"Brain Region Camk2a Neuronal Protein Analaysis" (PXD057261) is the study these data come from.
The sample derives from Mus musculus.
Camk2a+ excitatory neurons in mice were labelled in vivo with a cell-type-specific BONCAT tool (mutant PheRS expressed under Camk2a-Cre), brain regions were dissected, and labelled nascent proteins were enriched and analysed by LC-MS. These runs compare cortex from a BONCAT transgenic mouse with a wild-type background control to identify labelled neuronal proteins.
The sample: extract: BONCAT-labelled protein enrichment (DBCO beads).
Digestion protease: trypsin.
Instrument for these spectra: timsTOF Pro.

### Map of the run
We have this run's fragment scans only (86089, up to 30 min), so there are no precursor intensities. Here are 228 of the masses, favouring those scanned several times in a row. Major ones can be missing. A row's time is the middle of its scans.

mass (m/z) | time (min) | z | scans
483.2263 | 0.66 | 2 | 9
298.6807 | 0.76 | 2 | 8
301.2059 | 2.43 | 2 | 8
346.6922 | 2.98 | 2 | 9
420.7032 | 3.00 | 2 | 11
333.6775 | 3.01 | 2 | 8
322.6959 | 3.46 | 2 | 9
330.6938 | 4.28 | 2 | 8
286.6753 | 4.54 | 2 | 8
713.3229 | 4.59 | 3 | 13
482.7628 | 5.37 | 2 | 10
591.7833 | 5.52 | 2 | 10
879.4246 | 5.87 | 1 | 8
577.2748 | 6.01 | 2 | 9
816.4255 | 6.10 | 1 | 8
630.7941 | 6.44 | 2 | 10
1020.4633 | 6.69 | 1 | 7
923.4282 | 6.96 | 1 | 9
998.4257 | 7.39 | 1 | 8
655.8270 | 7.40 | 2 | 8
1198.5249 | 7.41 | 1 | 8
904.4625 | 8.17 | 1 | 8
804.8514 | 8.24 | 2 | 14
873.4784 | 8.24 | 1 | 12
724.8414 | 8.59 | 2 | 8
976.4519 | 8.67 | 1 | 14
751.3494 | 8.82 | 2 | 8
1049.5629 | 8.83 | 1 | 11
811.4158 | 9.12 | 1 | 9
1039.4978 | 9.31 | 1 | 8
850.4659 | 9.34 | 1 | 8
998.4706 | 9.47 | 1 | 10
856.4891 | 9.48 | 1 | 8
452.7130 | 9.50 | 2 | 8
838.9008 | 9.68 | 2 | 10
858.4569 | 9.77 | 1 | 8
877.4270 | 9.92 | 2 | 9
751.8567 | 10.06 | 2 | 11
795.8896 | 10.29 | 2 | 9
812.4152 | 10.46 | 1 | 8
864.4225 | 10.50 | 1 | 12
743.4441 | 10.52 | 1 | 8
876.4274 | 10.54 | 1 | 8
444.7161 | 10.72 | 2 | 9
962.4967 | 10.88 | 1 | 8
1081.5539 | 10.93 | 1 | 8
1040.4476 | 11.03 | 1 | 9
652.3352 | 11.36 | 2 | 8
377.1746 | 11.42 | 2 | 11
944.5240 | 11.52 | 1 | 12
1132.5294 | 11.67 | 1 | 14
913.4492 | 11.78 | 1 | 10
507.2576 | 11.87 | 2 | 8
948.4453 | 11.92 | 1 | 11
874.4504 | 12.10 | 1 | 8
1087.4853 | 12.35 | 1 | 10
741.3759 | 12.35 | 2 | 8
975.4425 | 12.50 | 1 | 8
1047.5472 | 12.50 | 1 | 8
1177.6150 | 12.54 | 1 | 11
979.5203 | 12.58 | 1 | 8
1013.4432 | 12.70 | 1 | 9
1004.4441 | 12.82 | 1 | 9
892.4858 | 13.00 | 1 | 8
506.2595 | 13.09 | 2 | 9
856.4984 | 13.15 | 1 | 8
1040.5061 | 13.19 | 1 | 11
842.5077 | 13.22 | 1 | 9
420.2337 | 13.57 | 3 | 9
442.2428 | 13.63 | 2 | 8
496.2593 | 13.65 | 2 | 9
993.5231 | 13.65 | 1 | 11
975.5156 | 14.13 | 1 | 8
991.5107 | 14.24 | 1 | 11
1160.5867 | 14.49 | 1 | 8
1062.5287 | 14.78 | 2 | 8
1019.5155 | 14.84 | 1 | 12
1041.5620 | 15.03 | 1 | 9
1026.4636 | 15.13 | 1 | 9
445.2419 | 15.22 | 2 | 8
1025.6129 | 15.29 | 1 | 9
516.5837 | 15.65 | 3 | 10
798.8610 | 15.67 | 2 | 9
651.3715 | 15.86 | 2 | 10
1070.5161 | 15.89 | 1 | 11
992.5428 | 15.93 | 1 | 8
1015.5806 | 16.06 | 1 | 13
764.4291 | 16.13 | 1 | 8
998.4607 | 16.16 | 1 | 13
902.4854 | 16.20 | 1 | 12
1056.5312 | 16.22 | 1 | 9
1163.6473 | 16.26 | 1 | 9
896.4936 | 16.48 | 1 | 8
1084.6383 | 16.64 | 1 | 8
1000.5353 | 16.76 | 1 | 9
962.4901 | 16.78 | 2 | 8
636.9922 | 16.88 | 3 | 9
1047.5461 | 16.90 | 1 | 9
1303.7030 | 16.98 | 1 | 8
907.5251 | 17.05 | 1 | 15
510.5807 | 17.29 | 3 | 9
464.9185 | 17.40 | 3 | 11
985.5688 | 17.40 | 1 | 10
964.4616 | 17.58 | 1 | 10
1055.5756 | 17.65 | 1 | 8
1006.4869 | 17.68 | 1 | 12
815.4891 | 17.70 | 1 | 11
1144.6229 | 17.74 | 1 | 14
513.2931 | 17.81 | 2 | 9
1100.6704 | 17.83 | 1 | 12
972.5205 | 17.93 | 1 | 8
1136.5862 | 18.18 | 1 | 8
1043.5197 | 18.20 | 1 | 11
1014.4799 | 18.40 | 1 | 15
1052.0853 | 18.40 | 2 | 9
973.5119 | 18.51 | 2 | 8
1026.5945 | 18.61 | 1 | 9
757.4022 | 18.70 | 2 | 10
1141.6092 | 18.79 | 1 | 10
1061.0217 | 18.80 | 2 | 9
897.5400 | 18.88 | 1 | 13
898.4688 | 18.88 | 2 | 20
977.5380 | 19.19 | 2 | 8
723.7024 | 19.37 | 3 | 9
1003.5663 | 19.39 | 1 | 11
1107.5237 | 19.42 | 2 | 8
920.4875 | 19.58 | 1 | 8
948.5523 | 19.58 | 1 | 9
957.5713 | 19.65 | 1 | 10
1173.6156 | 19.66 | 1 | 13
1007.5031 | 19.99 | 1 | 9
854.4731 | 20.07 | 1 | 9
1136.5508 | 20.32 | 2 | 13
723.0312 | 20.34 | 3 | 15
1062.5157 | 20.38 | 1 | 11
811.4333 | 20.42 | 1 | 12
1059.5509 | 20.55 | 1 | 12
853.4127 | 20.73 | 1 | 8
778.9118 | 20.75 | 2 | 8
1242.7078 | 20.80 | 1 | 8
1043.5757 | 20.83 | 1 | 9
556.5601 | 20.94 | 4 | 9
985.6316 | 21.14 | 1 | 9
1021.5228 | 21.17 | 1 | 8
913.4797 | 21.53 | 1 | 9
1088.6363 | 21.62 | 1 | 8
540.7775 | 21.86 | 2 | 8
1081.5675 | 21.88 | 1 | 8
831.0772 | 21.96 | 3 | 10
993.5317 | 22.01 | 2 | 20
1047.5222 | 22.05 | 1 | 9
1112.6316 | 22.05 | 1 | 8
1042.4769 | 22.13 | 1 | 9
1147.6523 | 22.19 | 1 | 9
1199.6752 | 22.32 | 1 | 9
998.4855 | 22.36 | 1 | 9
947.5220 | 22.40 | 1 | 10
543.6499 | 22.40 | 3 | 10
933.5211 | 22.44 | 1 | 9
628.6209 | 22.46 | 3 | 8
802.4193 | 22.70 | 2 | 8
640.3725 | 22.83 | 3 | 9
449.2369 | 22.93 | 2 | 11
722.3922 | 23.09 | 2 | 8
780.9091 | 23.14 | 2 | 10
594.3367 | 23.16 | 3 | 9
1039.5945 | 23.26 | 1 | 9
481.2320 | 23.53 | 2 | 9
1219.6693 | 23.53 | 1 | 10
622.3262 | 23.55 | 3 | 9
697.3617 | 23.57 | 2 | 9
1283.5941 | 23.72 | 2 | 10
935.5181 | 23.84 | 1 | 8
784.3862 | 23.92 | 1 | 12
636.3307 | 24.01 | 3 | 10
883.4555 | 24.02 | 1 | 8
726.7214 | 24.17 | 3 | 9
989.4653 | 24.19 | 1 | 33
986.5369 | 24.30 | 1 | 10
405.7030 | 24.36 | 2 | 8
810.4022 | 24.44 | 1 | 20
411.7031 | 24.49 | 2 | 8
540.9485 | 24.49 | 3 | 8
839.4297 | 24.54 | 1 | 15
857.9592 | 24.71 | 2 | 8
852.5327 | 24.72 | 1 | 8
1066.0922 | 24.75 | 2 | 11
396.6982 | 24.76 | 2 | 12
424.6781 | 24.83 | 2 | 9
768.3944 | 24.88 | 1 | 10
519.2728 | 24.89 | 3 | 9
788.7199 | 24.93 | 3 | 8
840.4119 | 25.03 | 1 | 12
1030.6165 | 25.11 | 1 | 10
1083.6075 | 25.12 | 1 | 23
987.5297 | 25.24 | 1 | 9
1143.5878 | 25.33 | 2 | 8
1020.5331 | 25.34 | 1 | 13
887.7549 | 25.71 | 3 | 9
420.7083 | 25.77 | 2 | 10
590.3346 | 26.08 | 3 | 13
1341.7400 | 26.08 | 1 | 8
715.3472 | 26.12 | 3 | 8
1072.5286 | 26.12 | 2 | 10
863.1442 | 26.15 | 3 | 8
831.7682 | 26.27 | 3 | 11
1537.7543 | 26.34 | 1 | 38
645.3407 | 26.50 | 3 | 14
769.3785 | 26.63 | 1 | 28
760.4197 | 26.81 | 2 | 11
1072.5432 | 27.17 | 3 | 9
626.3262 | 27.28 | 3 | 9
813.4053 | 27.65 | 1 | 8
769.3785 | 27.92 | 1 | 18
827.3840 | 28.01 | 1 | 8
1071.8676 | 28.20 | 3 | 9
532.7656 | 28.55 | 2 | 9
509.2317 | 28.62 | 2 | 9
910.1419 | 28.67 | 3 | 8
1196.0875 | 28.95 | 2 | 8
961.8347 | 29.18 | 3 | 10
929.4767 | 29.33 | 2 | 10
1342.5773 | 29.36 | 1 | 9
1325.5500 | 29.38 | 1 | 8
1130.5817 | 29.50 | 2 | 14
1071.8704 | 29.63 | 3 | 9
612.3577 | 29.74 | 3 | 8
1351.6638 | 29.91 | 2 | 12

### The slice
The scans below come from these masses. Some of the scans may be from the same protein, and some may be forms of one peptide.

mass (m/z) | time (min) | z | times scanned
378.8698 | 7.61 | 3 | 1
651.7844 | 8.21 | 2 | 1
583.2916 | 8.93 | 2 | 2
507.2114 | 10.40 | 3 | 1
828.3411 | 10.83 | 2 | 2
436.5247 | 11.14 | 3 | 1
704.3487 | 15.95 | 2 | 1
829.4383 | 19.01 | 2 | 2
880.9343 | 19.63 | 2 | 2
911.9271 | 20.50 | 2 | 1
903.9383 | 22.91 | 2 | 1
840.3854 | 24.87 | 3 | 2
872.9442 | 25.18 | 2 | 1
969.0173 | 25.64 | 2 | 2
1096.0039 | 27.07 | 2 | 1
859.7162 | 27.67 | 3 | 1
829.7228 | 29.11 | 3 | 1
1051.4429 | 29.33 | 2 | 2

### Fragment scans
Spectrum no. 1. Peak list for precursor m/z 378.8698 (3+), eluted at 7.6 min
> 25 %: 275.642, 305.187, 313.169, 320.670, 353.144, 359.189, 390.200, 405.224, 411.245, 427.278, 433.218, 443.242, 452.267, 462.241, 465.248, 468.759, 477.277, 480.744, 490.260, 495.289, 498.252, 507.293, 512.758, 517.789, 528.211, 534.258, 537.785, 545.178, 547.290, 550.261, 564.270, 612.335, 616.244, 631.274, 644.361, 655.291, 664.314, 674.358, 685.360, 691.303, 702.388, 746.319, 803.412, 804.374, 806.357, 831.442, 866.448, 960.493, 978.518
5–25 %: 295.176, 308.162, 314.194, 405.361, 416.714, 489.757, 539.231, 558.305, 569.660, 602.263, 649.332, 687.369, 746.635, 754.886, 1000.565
Matched peaks: 702.388 y5, 831.442 y6 +E, 978.518 y7 +F, 489.757 y7²⁺, 433.218 b3 +RFE, 691.303 b5 +EE, 804.374 b6 +L, 960.493 b7 +R, 480.744 b7²⁺, 314.194 y2-NH3, 427.278 y3-NH3, 685.360 y5-NH3, 405.224 a3
ID: RFEEELRR
Estimated confidence: high
From: Microtubule-associated tumor suppressor candidate 2 homolog (Mtus2, Q3UHD3)

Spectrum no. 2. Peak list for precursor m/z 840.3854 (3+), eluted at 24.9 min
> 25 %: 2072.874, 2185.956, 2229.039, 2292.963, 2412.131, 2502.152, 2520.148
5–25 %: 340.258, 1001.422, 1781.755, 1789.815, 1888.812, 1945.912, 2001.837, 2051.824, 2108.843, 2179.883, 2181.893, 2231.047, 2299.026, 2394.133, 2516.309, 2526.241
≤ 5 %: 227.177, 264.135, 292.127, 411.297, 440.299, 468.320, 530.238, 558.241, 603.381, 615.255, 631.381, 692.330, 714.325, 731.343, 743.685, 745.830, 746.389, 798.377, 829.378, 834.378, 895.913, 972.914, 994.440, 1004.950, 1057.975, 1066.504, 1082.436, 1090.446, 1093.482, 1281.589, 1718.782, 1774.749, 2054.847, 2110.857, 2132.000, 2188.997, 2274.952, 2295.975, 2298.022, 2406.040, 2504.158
Matched peaks: none made
ID: no confident match

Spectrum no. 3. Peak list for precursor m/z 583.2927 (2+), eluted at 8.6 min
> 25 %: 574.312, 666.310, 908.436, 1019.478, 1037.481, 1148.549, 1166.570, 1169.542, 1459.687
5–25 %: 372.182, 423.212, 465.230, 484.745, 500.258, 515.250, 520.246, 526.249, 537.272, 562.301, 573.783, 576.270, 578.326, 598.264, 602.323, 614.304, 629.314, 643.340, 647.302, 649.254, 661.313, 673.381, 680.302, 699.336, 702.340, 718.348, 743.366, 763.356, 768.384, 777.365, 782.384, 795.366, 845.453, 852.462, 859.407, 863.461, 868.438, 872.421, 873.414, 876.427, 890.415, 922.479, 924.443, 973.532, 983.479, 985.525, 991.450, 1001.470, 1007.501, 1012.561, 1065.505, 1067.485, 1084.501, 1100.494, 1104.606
Matched peaks: 537.272 y4, 666.310 y5 +E, 795.366 y6 +E, 908.436 y7 +L, 1037.481 y8 +E, 629.314 b5, 743.366 b6 +N, 372.182 b6²⁺, 890.415 b7 +F, 1019.478 b8 +E, 520.246 y4-NH3, 872.421 b7-H2O, 873.414 b7-NH3, 1001.470 b8-H2O
ID: KELEENFEK
Estimated confidence: very high
From: Microtubule-associated tumor suppressor candidate 2 homolog (Mtus2, Q3UHD3)

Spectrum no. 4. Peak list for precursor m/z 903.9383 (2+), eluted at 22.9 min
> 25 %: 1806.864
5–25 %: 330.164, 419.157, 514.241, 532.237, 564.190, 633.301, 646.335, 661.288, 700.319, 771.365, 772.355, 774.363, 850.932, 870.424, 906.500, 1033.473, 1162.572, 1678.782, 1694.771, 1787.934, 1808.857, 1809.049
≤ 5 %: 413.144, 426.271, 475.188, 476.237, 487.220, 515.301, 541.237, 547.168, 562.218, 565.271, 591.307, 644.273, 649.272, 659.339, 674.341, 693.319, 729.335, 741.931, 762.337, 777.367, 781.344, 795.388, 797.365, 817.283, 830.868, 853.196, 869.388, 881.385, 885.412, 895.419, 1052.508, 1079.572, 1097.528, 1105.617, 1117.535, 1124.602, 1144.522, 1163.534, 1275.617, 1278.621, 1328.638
Matched peaks: 700.319 y5, 771.365 y6 +A, 870.424 y7 +V, 1033.473 y8 +Y, 1275.617 y10 +LE, 330.164 b3 +ITD, 532.237 b5 +MA, 774.363 b7 +LE, 1144.522 y9-H2O, 1328.638 y11-H2O, 514.241 b5-H2O, 895.419 precursor-NH3²⁺
ID: ITDMALEYVAC[Carbamidomethyl]DLHR
Estimated confidence: high
From: F-box/LRR-repeat protein 16 (Fbxl16, A2RT62)

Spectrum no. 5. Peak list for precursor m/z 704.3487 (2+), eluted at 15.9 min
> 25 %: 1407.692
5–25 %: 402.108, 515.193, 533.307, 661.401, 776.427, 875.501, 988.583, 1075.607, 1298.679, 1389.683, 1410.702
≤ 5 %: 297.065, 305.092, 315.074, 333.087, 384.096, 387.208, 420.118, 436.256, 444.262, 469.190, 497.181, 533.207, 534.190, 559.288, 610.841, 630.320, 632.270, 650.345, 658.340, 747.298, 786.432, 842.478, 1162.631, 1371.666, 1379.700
Matched peaks: 436.256 y4, 533.307 y5 +P, 661.401 y6 +K, 776.427 y7 +D, 875.501 y8 +V, 988.583 y9 +L, 1075.607 y10 +S, 1162.631 y11 +S, 333.087 b3 +[Formyl]-C[Carbamidomethyl]GS, 420.118 b4 +S, 533.207 b5 +L, 632.270 b6 +V, 747.298 b7 +D, 315.074 b3-H2O, 402.108 b4-H2O, 515.193 b5-H2O, 305.092 a3, 1407.692 precursor, 444.262 int KPFA
ID: [Formyl]-C[Carbamidomethyl]GSSLVDKPFAAK
Estimated confidence: high
From: Four and a half LIM domains protein 2 (Fhl2, O70433)

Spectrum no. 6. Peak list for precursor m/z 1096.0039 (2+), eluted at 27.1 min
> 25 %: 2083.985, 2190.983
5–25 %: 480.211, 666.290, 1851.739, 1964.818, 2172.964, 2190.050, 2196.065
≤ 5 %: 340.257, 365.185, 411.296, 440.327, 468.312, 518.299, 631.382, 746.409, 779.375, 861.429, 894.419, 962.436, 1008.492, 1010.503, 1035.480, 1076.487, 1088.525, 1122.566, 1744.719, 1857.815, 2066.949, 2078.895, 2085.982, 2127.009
Matched peaks: none made
ID: no peptide assigned

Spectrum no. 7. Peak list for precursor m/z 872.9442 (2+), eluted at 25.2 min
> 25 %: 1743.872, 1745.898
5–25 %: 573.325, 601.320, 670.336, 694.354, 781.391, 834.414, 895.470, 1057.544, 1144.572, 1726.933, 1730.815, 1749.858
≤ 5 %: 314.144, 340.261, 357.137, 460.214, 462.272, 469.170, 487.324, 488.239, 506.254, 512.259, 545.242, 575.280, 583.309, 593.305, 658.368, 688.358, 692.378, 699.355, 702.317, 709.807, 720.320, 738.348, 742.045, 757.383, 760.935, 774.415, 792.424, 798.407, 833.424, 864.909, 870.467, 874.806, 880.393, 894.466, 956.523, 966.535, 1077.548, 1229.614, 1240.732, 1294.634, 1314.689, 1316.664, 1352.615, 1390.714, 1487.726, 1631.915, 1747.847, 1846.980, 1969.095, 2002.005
Matched peaks: 462.272 y4, 593.305 y5 +M, 694.354 y6 +T, 781.391 y7 +S, 894.466 y8 +L, 1057.544 y9 +Y, 1144.572 y10 +S, 1314.689 y12 +GL, 488.239 b5, 601.320 b6 +L, 688.358 b7 +S, 699.355 y13-H2O²⁺, 583.309 b6-H2O, 670.336 b7-H2O, 1352.615 b13-H2O, 573.325 a6
ID: ITDTGLSYLSTMSSLR
Estimated confidence: very high
From: F-box/LRR-repeat protein 16 (Fbxl16, A2RT62)

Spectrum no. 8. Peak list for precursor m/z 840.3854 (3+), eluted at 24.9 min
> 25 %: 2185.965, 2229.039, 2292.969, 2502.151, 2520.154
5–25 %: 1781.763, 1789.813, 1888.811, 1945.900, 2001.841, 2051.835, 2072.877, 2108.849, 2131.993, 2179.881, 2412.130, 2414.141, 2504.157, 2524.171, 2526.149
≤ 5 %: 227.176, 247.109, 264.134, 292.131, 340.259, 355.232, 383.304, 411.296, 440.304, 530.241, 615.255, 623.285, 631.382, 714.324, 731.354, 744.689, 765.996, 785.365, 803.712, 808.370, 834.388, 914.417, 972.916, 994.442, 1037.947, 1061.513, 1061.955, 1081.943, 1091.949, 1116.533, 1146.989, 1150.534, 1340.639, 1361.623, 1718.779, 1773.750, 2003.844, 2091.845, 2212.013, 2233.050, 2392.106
Matched peaks: none made
ID: unassigned

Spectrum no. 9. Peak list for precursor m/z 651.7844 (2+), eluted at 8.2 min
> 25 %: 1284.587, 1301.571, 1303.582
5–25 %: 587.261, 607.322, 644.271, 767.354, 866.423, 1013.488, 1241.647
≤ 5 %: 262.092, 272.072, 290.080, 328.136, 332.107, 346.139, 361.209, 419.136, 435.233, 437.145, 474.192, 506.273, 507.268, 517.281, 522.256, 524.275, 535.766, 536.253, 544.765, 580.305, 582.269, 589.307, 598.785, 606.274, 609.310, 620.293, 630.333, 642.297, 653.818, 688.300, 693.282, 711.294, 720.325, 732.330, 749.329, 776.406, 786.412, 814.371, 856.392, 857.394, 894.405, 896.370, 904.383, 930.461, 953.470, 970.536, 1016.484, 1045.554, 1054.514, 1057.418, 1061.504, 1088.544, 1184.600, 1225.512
Matched peaks: 435.233 y3 +C[Carbamidomethyl]KK, 506.273 y4 +A, 607.322 y5 +T, 767.354 y6 +C[Carbamidomethyl], 866.423 y7 +V, 1013.488 y8 +F, 587.261 y9²⁺ +C[Carbamidomethyl], 290.080 b2 +EC[Carbamidomethyl], 437.145 b3 +F, 589.307 y5-H2O, 749.329 y6-H2O, 272.072 b2-H2O, 419.136 b3-H2O
ID: EC[Carbamidomethyl]FVC[Carbamidomethyl]TAC[Carbamidomethyl]KK
Estimated confidence: very high
From: Four and a half LIM domains protein 2 (Fhl2, O70433)

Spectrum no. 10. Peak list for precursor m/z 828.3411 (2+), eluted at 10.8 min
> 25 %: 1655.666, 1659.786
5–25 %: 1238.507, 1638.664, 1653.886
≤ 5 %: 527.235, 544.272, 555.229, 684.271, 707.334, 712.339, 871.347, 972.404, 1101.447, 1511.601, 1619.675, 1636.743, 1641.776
Matched peaks: 871.347 y6, 972.404 y7 +T, 1101.447 y8 +E, 1238.507 y9 +H, 1511.601 y11 +SW, 555.229 b5, 684.271 b6 +E, 527.235 a5, 1655.666 precursor
ID: GSSWHETC[Carbamidomethyl]FTC[Carbamidomethyl]QR
Estimated confidence: high
From: Four and a half LIM domains protein 2 (Fhl2, O70433)

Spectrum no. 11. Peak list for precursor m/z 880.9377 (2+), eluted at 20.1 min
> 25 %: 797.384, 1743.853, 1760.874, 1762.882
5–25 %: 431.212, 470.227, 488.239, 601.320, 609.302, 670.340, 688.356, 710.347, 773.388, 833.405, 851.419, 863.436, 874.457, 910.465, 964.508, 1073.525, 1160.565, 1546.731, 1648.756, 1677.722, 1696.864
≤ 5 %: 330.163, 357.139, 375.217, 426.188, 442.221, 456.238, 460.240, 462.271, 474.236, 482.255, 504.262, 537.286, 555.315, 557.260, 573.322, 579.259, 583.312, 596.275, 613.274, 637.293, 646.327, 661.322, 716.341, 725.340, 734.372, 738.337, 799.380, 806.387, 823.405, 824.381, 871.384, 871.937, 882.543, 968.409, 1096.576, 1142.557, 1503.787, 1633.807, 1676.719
Relative to scan 7, the neutral mass is about 15.99 Da heavier. The peaks in common include that scan's b5, b6, b7 and y4. Moved by the same mass: that scan's y5 to 609.302, y6 to 710.347, y7 to 797.384, y8 to 910.465, y9 to 1073.525.
Matched peaks: 462.271 y4, 609.302 y5 +M[Oxidation], 710.347 y6 +T, 797.384 y7 +S, 910.465 y8 +L, 1073.525 y9 +Y, 1160.565 y10 +S, 1546.731 y14, 330.163 b3 +ITD, 431.212 b4 +T, 488.239 b5 +G, 601.320 b6 +L, 688.356 b7 +S, 851.419 b8 +Y, 964.508 b9 +L, 1142.557 y10-H2O, 470.227 b5-H2O, 583.312 b6-H2O, 670.340 b7-H2O, 833.405 b8-H2O, 460.240 a5, 573.322 a6, 871.937 precursor-H2O²⁺, 1760.874 precursor
ID: ITDTGLSYLSTM[Oxidation]SSLR
Estimated confidence: very high
From: F-box/LRR-repeat protein 16 (Fbxl16, A2RT62)

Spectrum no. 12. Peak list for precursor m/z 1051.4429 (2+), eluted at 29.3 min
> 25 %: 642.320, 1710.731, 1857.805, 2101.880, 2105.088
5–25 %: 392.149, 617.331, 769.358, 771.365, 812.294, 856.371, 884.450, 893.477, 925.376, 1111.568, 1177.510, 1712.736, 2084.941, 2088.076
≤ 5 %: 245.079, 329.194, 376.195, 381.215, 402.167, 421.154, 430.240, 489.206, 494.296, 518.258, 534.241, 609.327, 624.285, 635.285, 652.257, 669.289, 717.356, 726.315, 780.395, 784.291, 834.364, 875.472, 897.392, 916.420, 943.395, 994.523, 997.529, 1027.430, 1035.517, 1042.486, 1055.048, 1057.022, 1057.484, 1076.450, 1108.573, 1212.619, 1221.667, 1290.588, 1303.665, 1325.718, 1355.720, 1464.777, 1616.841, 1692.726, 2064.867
Matched peaks: 381.215 y3 +YAK, 494.296 y4 +L, 609.327 y5 +D, 769.358 y6 +C[Carbamidomethyl], 916.420 y7 +F, 1076.450 y8 +C[Carbamidomethyl], 1177.510 y9 +T, 1290.588 y10 +L, 1710.731 y13 +PYC[Carbamidomethyl], 1857.805 y14 +F, 245.079 b2 +DE, 392.149 b3 +F, 489.206 b4 +P, 652.257 b5 +Y, 812.294 b6 +C[Carbamidomethyl], 925.376 b7 +L, 1692.726 y13-H2O, 2101.880 precursor, 421.154 int PYC[Carbamidomethyl], 534.241 int PYC[Carbamidomethyl]L, 635.285 int PYC[Carbamidomethyl]LT
ID: DEFPYC[Carbamidomethyl]LTC[Carbamidomethyl]FC[Carbamidomethyl]DLYAK
Estimated confidence: very high
From: Four and a half LIM domains protein 2 (Fhl2, O70433)

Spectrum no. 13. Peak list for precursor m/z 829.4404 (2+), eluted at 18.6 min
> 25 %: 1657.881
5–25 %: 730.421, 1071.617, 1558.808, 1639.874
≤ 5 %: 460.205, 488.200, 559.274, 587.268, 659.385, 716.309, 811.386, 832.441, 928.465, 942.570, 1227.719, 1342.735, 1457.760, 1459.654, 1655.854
Matched peaks: 659.385 y5, 730.421 y6 +A, 942.570 y8 +LV, 1071.617 y9 +E, 1342.735 y12 +DGV, 1457.760 y13 +D, 1558.808 y14 +T, 488.200 b5, 587.268 b6 +V, 716.309 b7 +E, 928.465 b9 +LV, 811.386 b8-H2O, 460.205 a5, 559.274 a6, 1657.881 precursor
ID: VTDDGVELVAENLRK
Estimated confidence: very high
From: F-box/LRR-repeat protein 16 (Fbxl16, A2RT62)

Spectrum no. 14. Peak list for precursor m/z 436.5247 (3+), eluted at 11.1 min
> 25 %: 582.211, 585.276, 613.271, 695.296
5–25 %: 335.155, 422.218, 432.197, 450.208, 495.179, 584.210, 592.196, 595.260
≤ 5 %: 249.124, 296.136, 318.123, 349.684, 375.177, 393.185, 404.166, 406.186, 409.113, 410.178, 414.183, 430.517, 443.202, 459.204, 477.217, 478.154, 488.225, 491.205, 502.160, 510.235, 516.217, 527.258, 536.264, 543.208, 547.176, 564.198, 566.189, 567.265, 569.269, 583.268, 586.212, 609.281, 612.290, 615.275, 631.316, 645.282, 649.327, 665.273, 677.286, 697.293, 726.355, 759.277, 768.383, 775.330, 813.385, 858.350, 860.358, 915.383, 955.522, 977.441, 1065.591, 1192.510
Matched peaks: 495.179 y3 +C[Carbamidomethyl]C[Carbamidomethyl]R, 582.211 y4 +S, 695.296 y5 +L, 858.350 y6 +Y, 915.383 y7 +G, 393.185 b4, 450.208 b5 +G, 613.271 b6 +Y, 726.355 b7 +L, 813.385 b8 +S, 318.123 y2-NH3, 478.154 y3-NH3, 564.198 y4-H2O, 677.286 y5-H2O, 1192.510 y10-H2O, 375.177 b4-H2O, 432.197 b5-H2O, 595.260 b6-H2O, 585.276 a6, 430.517 precursor-H2O³⁺, 296.136 int GHT
ID: PGHTGYLSC[Carbamidomethyl]C[Carbamidomethyl]R
Estimated confidence: very high
From: Guanine nucleotide-binding protein G(I)/G(S)/G(T) subunit beta-2 (Gnb2, P62880) (or a close relative)

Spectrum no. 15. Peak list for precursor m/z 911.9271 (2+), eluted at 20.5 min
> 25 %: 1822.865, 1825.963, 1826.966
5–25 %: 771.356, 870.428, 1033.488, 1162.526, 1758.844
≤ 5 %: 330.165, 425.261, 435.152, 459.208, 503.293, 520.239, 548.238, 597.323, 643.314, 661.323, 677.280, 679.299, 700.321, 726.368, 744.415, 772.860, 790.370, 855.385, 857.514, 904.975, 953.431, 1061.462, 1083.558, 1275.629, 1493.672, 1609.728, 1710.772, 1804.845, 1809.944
Compared with scan 4, this peptide measures about 15.98 Da heavier. Recurring here: scan 4's b3, y5, y6, y7, y8 and y10.
Matched peaks: 425.261 y3 +LHR, 700.321 y5 +C[Carbamidomethyl]D, 771.356 y6 +A, 870.428 y7 +V, 1033.488 y8 +Y, 1162.526 y9 +E, 1275.629 y10 +L, 1493.672 y12 +M[Oxidation]A, 855.385 y14²⁺ +TD, 330.165 b3 +ITD, 548.238 b5 +M[Oxidation]A, 661.323 b6 +L, 790.370 b7 +E, 953.431 b8 +Y, 597.323 b6-CH4SO, 643.314 b6-H2O, 726.368 b7-CH4SO
ID: ITDM[Oxidation]ALEYVAC[Carbamidomethyl]DLHR
Estimated confidence: very high
From: F-box/LRR-repeat protein 16 (Fbxl16, A2RT62)

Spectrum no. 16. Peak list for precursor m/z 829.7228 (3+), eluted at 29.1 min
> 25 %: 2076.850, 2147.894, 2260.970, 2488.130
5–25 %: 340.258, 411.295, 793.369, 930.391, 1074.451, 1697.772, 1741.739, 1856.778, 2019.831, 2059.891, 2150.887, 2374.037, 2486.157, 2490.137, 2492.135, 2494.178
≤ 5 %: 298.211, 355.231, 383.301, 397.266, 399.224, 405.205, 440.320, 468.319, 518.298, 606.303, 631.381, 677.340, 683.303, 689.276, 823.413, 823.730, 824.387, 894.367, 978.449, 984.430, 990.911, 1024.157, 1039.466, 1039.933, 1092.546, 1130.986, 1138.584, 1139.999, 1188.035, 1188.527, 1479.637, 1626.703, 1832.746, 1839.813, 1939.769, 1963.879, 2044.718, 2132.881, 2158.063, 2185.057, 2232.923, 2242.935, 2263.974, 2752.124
Matched peaks: 606.303 y5, 677.340 y6 +A, 978.449 y8 +WD, 683.303 y11²⁺ +C[Carbamidomethyl]NI, 1479.637 y12 +N, 1626.703 y13 +F, 1741.739 y14 +D, 1856.778 y15 +D, 2019.831 y16 +Y, 2076.850 y17 +G, 2147.894 y18 +A, 1074.451 y18²⁺, 2260.970 y19 +L, 1130.986 y19²⁺, 2374.037 y20 +L, 340.258 b3 +LLL, 411.295 b4 +A, 468.319 b5 +G, 631.381 b6 +Y, 1188.527 y10-NH3, 2242.935 y19-H2O, 383.301 a4, 440.320 a5, 298.211 int LLA, 355.231 int LLAG
ID: LLLAGYDDFNC[Carbamidomethyl]NIWDAMKGDR
Estimated confidence: very high
From: Guanine nucleotide-binding protein G(I)/G(S)/G(T) subunit beta-2 (Gnb2, P62880)

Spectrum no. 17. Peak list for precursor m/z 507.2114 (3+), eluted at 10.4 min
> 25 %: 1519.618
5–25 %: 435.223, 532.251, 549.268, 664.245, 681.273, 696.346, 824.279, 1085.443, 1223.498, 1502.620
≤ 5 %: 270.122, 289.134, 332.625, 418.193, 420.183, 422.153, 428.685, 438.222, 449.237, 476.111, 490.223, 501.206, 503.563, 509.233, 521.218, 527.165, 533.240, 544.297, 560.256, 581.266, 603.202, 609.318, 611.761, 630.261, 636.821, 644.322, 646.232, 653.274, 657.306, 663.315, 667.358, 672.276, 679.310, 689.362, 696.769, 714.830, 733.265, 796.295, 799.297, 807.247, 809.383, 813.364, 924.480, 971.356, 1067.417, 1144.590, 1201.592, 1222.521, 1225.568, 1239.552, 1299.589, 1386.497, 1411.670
Matched peaks: 696.346 y5, 1085.443 y8 +NDC[Carbamidomethyl], 1222.521 y9 +H, 611.761 y9²⁺, 664.245 b5, 332.625 b5²⁺, 824.279 b6 +C[Carbamidomethyl], 971.356 b7 +F, 532.251 y4-NH3, 679.310 y5-NH3, 420.183 y6-NH3²⁺, 646.232 b5-H2O, 807.247 b6-NH3, 270.122 a2, 501.206 precursor-H2O³⁺, 1519.618 precursor, 527.165 int HNDC[Carbamidomethyl]
ID: [Gln->pyro-Glu]-QWHNDC[Carbamidomethyl]FNC[Carbamidomethyl]KK
Estimated confidence: very high
From: Four and a half LIM domains protein 2 (Fhl2, O70433)

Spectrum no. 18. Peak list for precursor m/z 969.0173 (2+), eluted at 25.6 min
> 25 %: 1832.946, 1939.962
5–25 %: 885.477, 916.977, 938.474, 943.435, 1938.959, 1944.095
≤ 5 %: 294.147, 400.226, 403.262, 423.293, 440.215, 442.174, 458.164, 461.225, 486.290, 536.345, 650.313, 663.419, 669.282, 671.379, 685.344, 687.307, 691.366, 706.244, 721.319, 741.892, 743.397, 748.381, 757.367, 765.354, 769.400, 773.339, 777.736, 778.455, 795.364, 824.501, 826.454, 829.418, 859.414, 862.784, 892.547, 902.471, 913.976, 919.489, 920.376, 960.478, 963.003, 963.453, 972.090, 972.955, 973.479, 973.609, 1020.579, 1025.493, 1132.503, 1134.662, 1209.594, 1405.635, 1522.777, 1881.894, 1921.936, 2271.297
Matched peaks: none made
ID: not identified

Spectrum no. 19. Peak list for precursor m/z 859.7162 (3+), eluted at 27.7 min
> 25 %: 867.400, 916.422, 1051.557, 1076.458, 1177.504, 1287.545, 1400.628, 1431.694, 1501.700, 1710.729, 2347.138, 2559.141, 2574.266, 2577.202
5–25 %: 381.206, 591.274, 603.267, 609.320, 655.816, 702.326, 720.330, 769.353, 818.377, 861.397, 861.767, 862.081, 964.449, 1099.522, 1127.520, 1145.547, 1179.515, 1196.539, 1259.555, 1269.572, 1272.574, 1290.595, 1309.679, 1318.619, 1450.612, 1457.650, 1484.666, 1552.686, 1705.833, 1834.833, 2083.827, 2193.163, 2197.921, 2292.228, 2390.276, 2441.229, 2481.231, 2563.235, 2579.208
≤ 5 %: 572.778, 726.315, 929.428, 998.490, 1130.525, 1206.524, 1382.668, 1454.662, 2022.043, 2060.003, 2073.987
Against scan 12, the neutral mass is about 475.26 Da heavier. Shared peaks include that scan's y5, y6, y7, y8, y9, y10 and y13. Shifted by that mass: that scan's b2 to 720.330 (b6 here), b3 to 867.400 (b7 here), b4 to 964.449 (b8 here), b5 to 1127.520 (b9 here), b6 to 1287.545 (b10 here).
Matched peaks: 609.320 y5, 769.353 y6 +C[Carbamidomethyl], 916.422 y7 +F, 1076.458 y8 +C[Carbamidomethyl], 1177.504 y9 +T, 1290.595 y10 +L, 1450.612 y11 +C[Carbamidomethyl], 1710.729 y13 +PY, 720.330 b6, 867.400 b7 +F, 964.449 b8 +P, 1127.520 b9 +Y, 1287.545 b10 +C[Carbamidomethyl], 1400.628 b11 +L, 2083.827 b16, 1272.574 y10-H2O, 1206.524 y19-H2O²⁺, 702.326 b6-H2O, 1484.666 b12-NH3, 1099.522 a9, 1259.555 a10
ID: FTARDEFPYC[Carbamidomethyl]LTC[Carbamidomethyl]FC[Carbamidomethyl]DLYAK
Estimated confidence: very high
From: Four and a half LIM domains protein 2 (Fhl2, O70433)

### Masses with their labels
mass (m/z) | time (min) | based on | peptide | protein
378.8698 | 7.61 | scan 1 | RFEEELRR | Mtus2
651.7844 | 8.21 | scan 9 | EC[Carbamidomethyl]FVC[Carbamidomethyl]TAC[Carbamidomethyl]KK | Fhl2
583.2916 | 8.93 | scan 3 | KELEENFEK | Mtus2
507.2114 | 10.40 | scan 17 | [Gln->pyro-Glu]-QWHNDC[Carbamidomethyl]FNC[Carbamidomethyl]KK | Fhl2
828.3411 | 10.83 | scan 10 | GSSWHETC[Carbamidomethyl]FTC[Carbamidomethyl]QR | Fhl2
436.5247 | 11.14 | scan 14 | PGHTGYLSC[Carbamidomethyl]C[Carbamidomethyl]R | Gnb2 (or a close relative)
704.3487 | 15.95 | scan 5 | [Formyl]-C[Carbamidomethyl]GSSLVDKPFAAK | Fhl2
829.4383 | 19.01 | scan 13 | VTDDGVELVAENLRK | Fbxl16
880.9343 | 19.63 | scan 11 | ITDTGLSYLSTM[Oxidation]SSLR | Fbxl16
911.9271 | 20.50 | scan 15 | ITDM[Oxidation]ALEYVAC[Carbamidomethyl]DLHR | Fbxl16
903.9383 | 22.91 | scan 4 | ITDMALEYVAC[Carbamidomethyl]DLHR | Fbxl16
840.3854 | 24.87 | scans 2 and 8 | unassigned | -
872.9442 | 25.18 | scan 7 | ITDTGLSYLSTMSSLR | Fbxl16
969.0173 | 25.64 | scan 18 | unassigned | -
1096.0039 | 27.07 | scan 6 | unassigned | -
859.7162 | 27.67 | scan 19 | FTARDEFPYC[Carbamidomethyl]LTC[Carbamidomethyl]FC[Carbamidomethyl]DLYAK | Fhl2
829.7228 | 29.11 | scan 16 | LLLAGYDDFNC[Carbamidomethyl]NIWDAMKGDR | Gnb2
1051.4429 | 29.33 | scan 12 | DEFPYC[Carbamidomethyl]LTC[Carbamidomethyl]FC[Carbamidomethyl]DLYAK | Fhl2

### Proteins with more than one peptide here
- Scans 1 and 3: 2 peptides of Microtubule-associated tumor suppressor candidate 2 homolog (Mtus2, Q3UHD3). These scans cover residues 1065-1072 and 1163-1171 of its 1353 residues.
- Scans 4, 7, 11, 13 and 15: 3 peptides of F-box/LRR-repeat protein 16 (Fbxl16, A2RT62). These scans cover residues 333-347, 359-373 and 385-400 of its 479 residues.
- Scans 5, 9, 10, 12, 17 and 19: 6 peptides of Four and a half LIM domains protein 2 (Fhl2, O70433). These scans cover residues 71-83, 119-131, 184-193, 200-219 and 243-253 of its 279 residues.
- Scans 14 and 16: 2 peptides of Guanine nucleotide-binding protein G(I)/G(S)/G(T) subunit beta-2 (Gnb2, P62880). These scans cover residues 140-150 and 284-304 of its 340 residues. 1 of the peptides could also come from a close relative.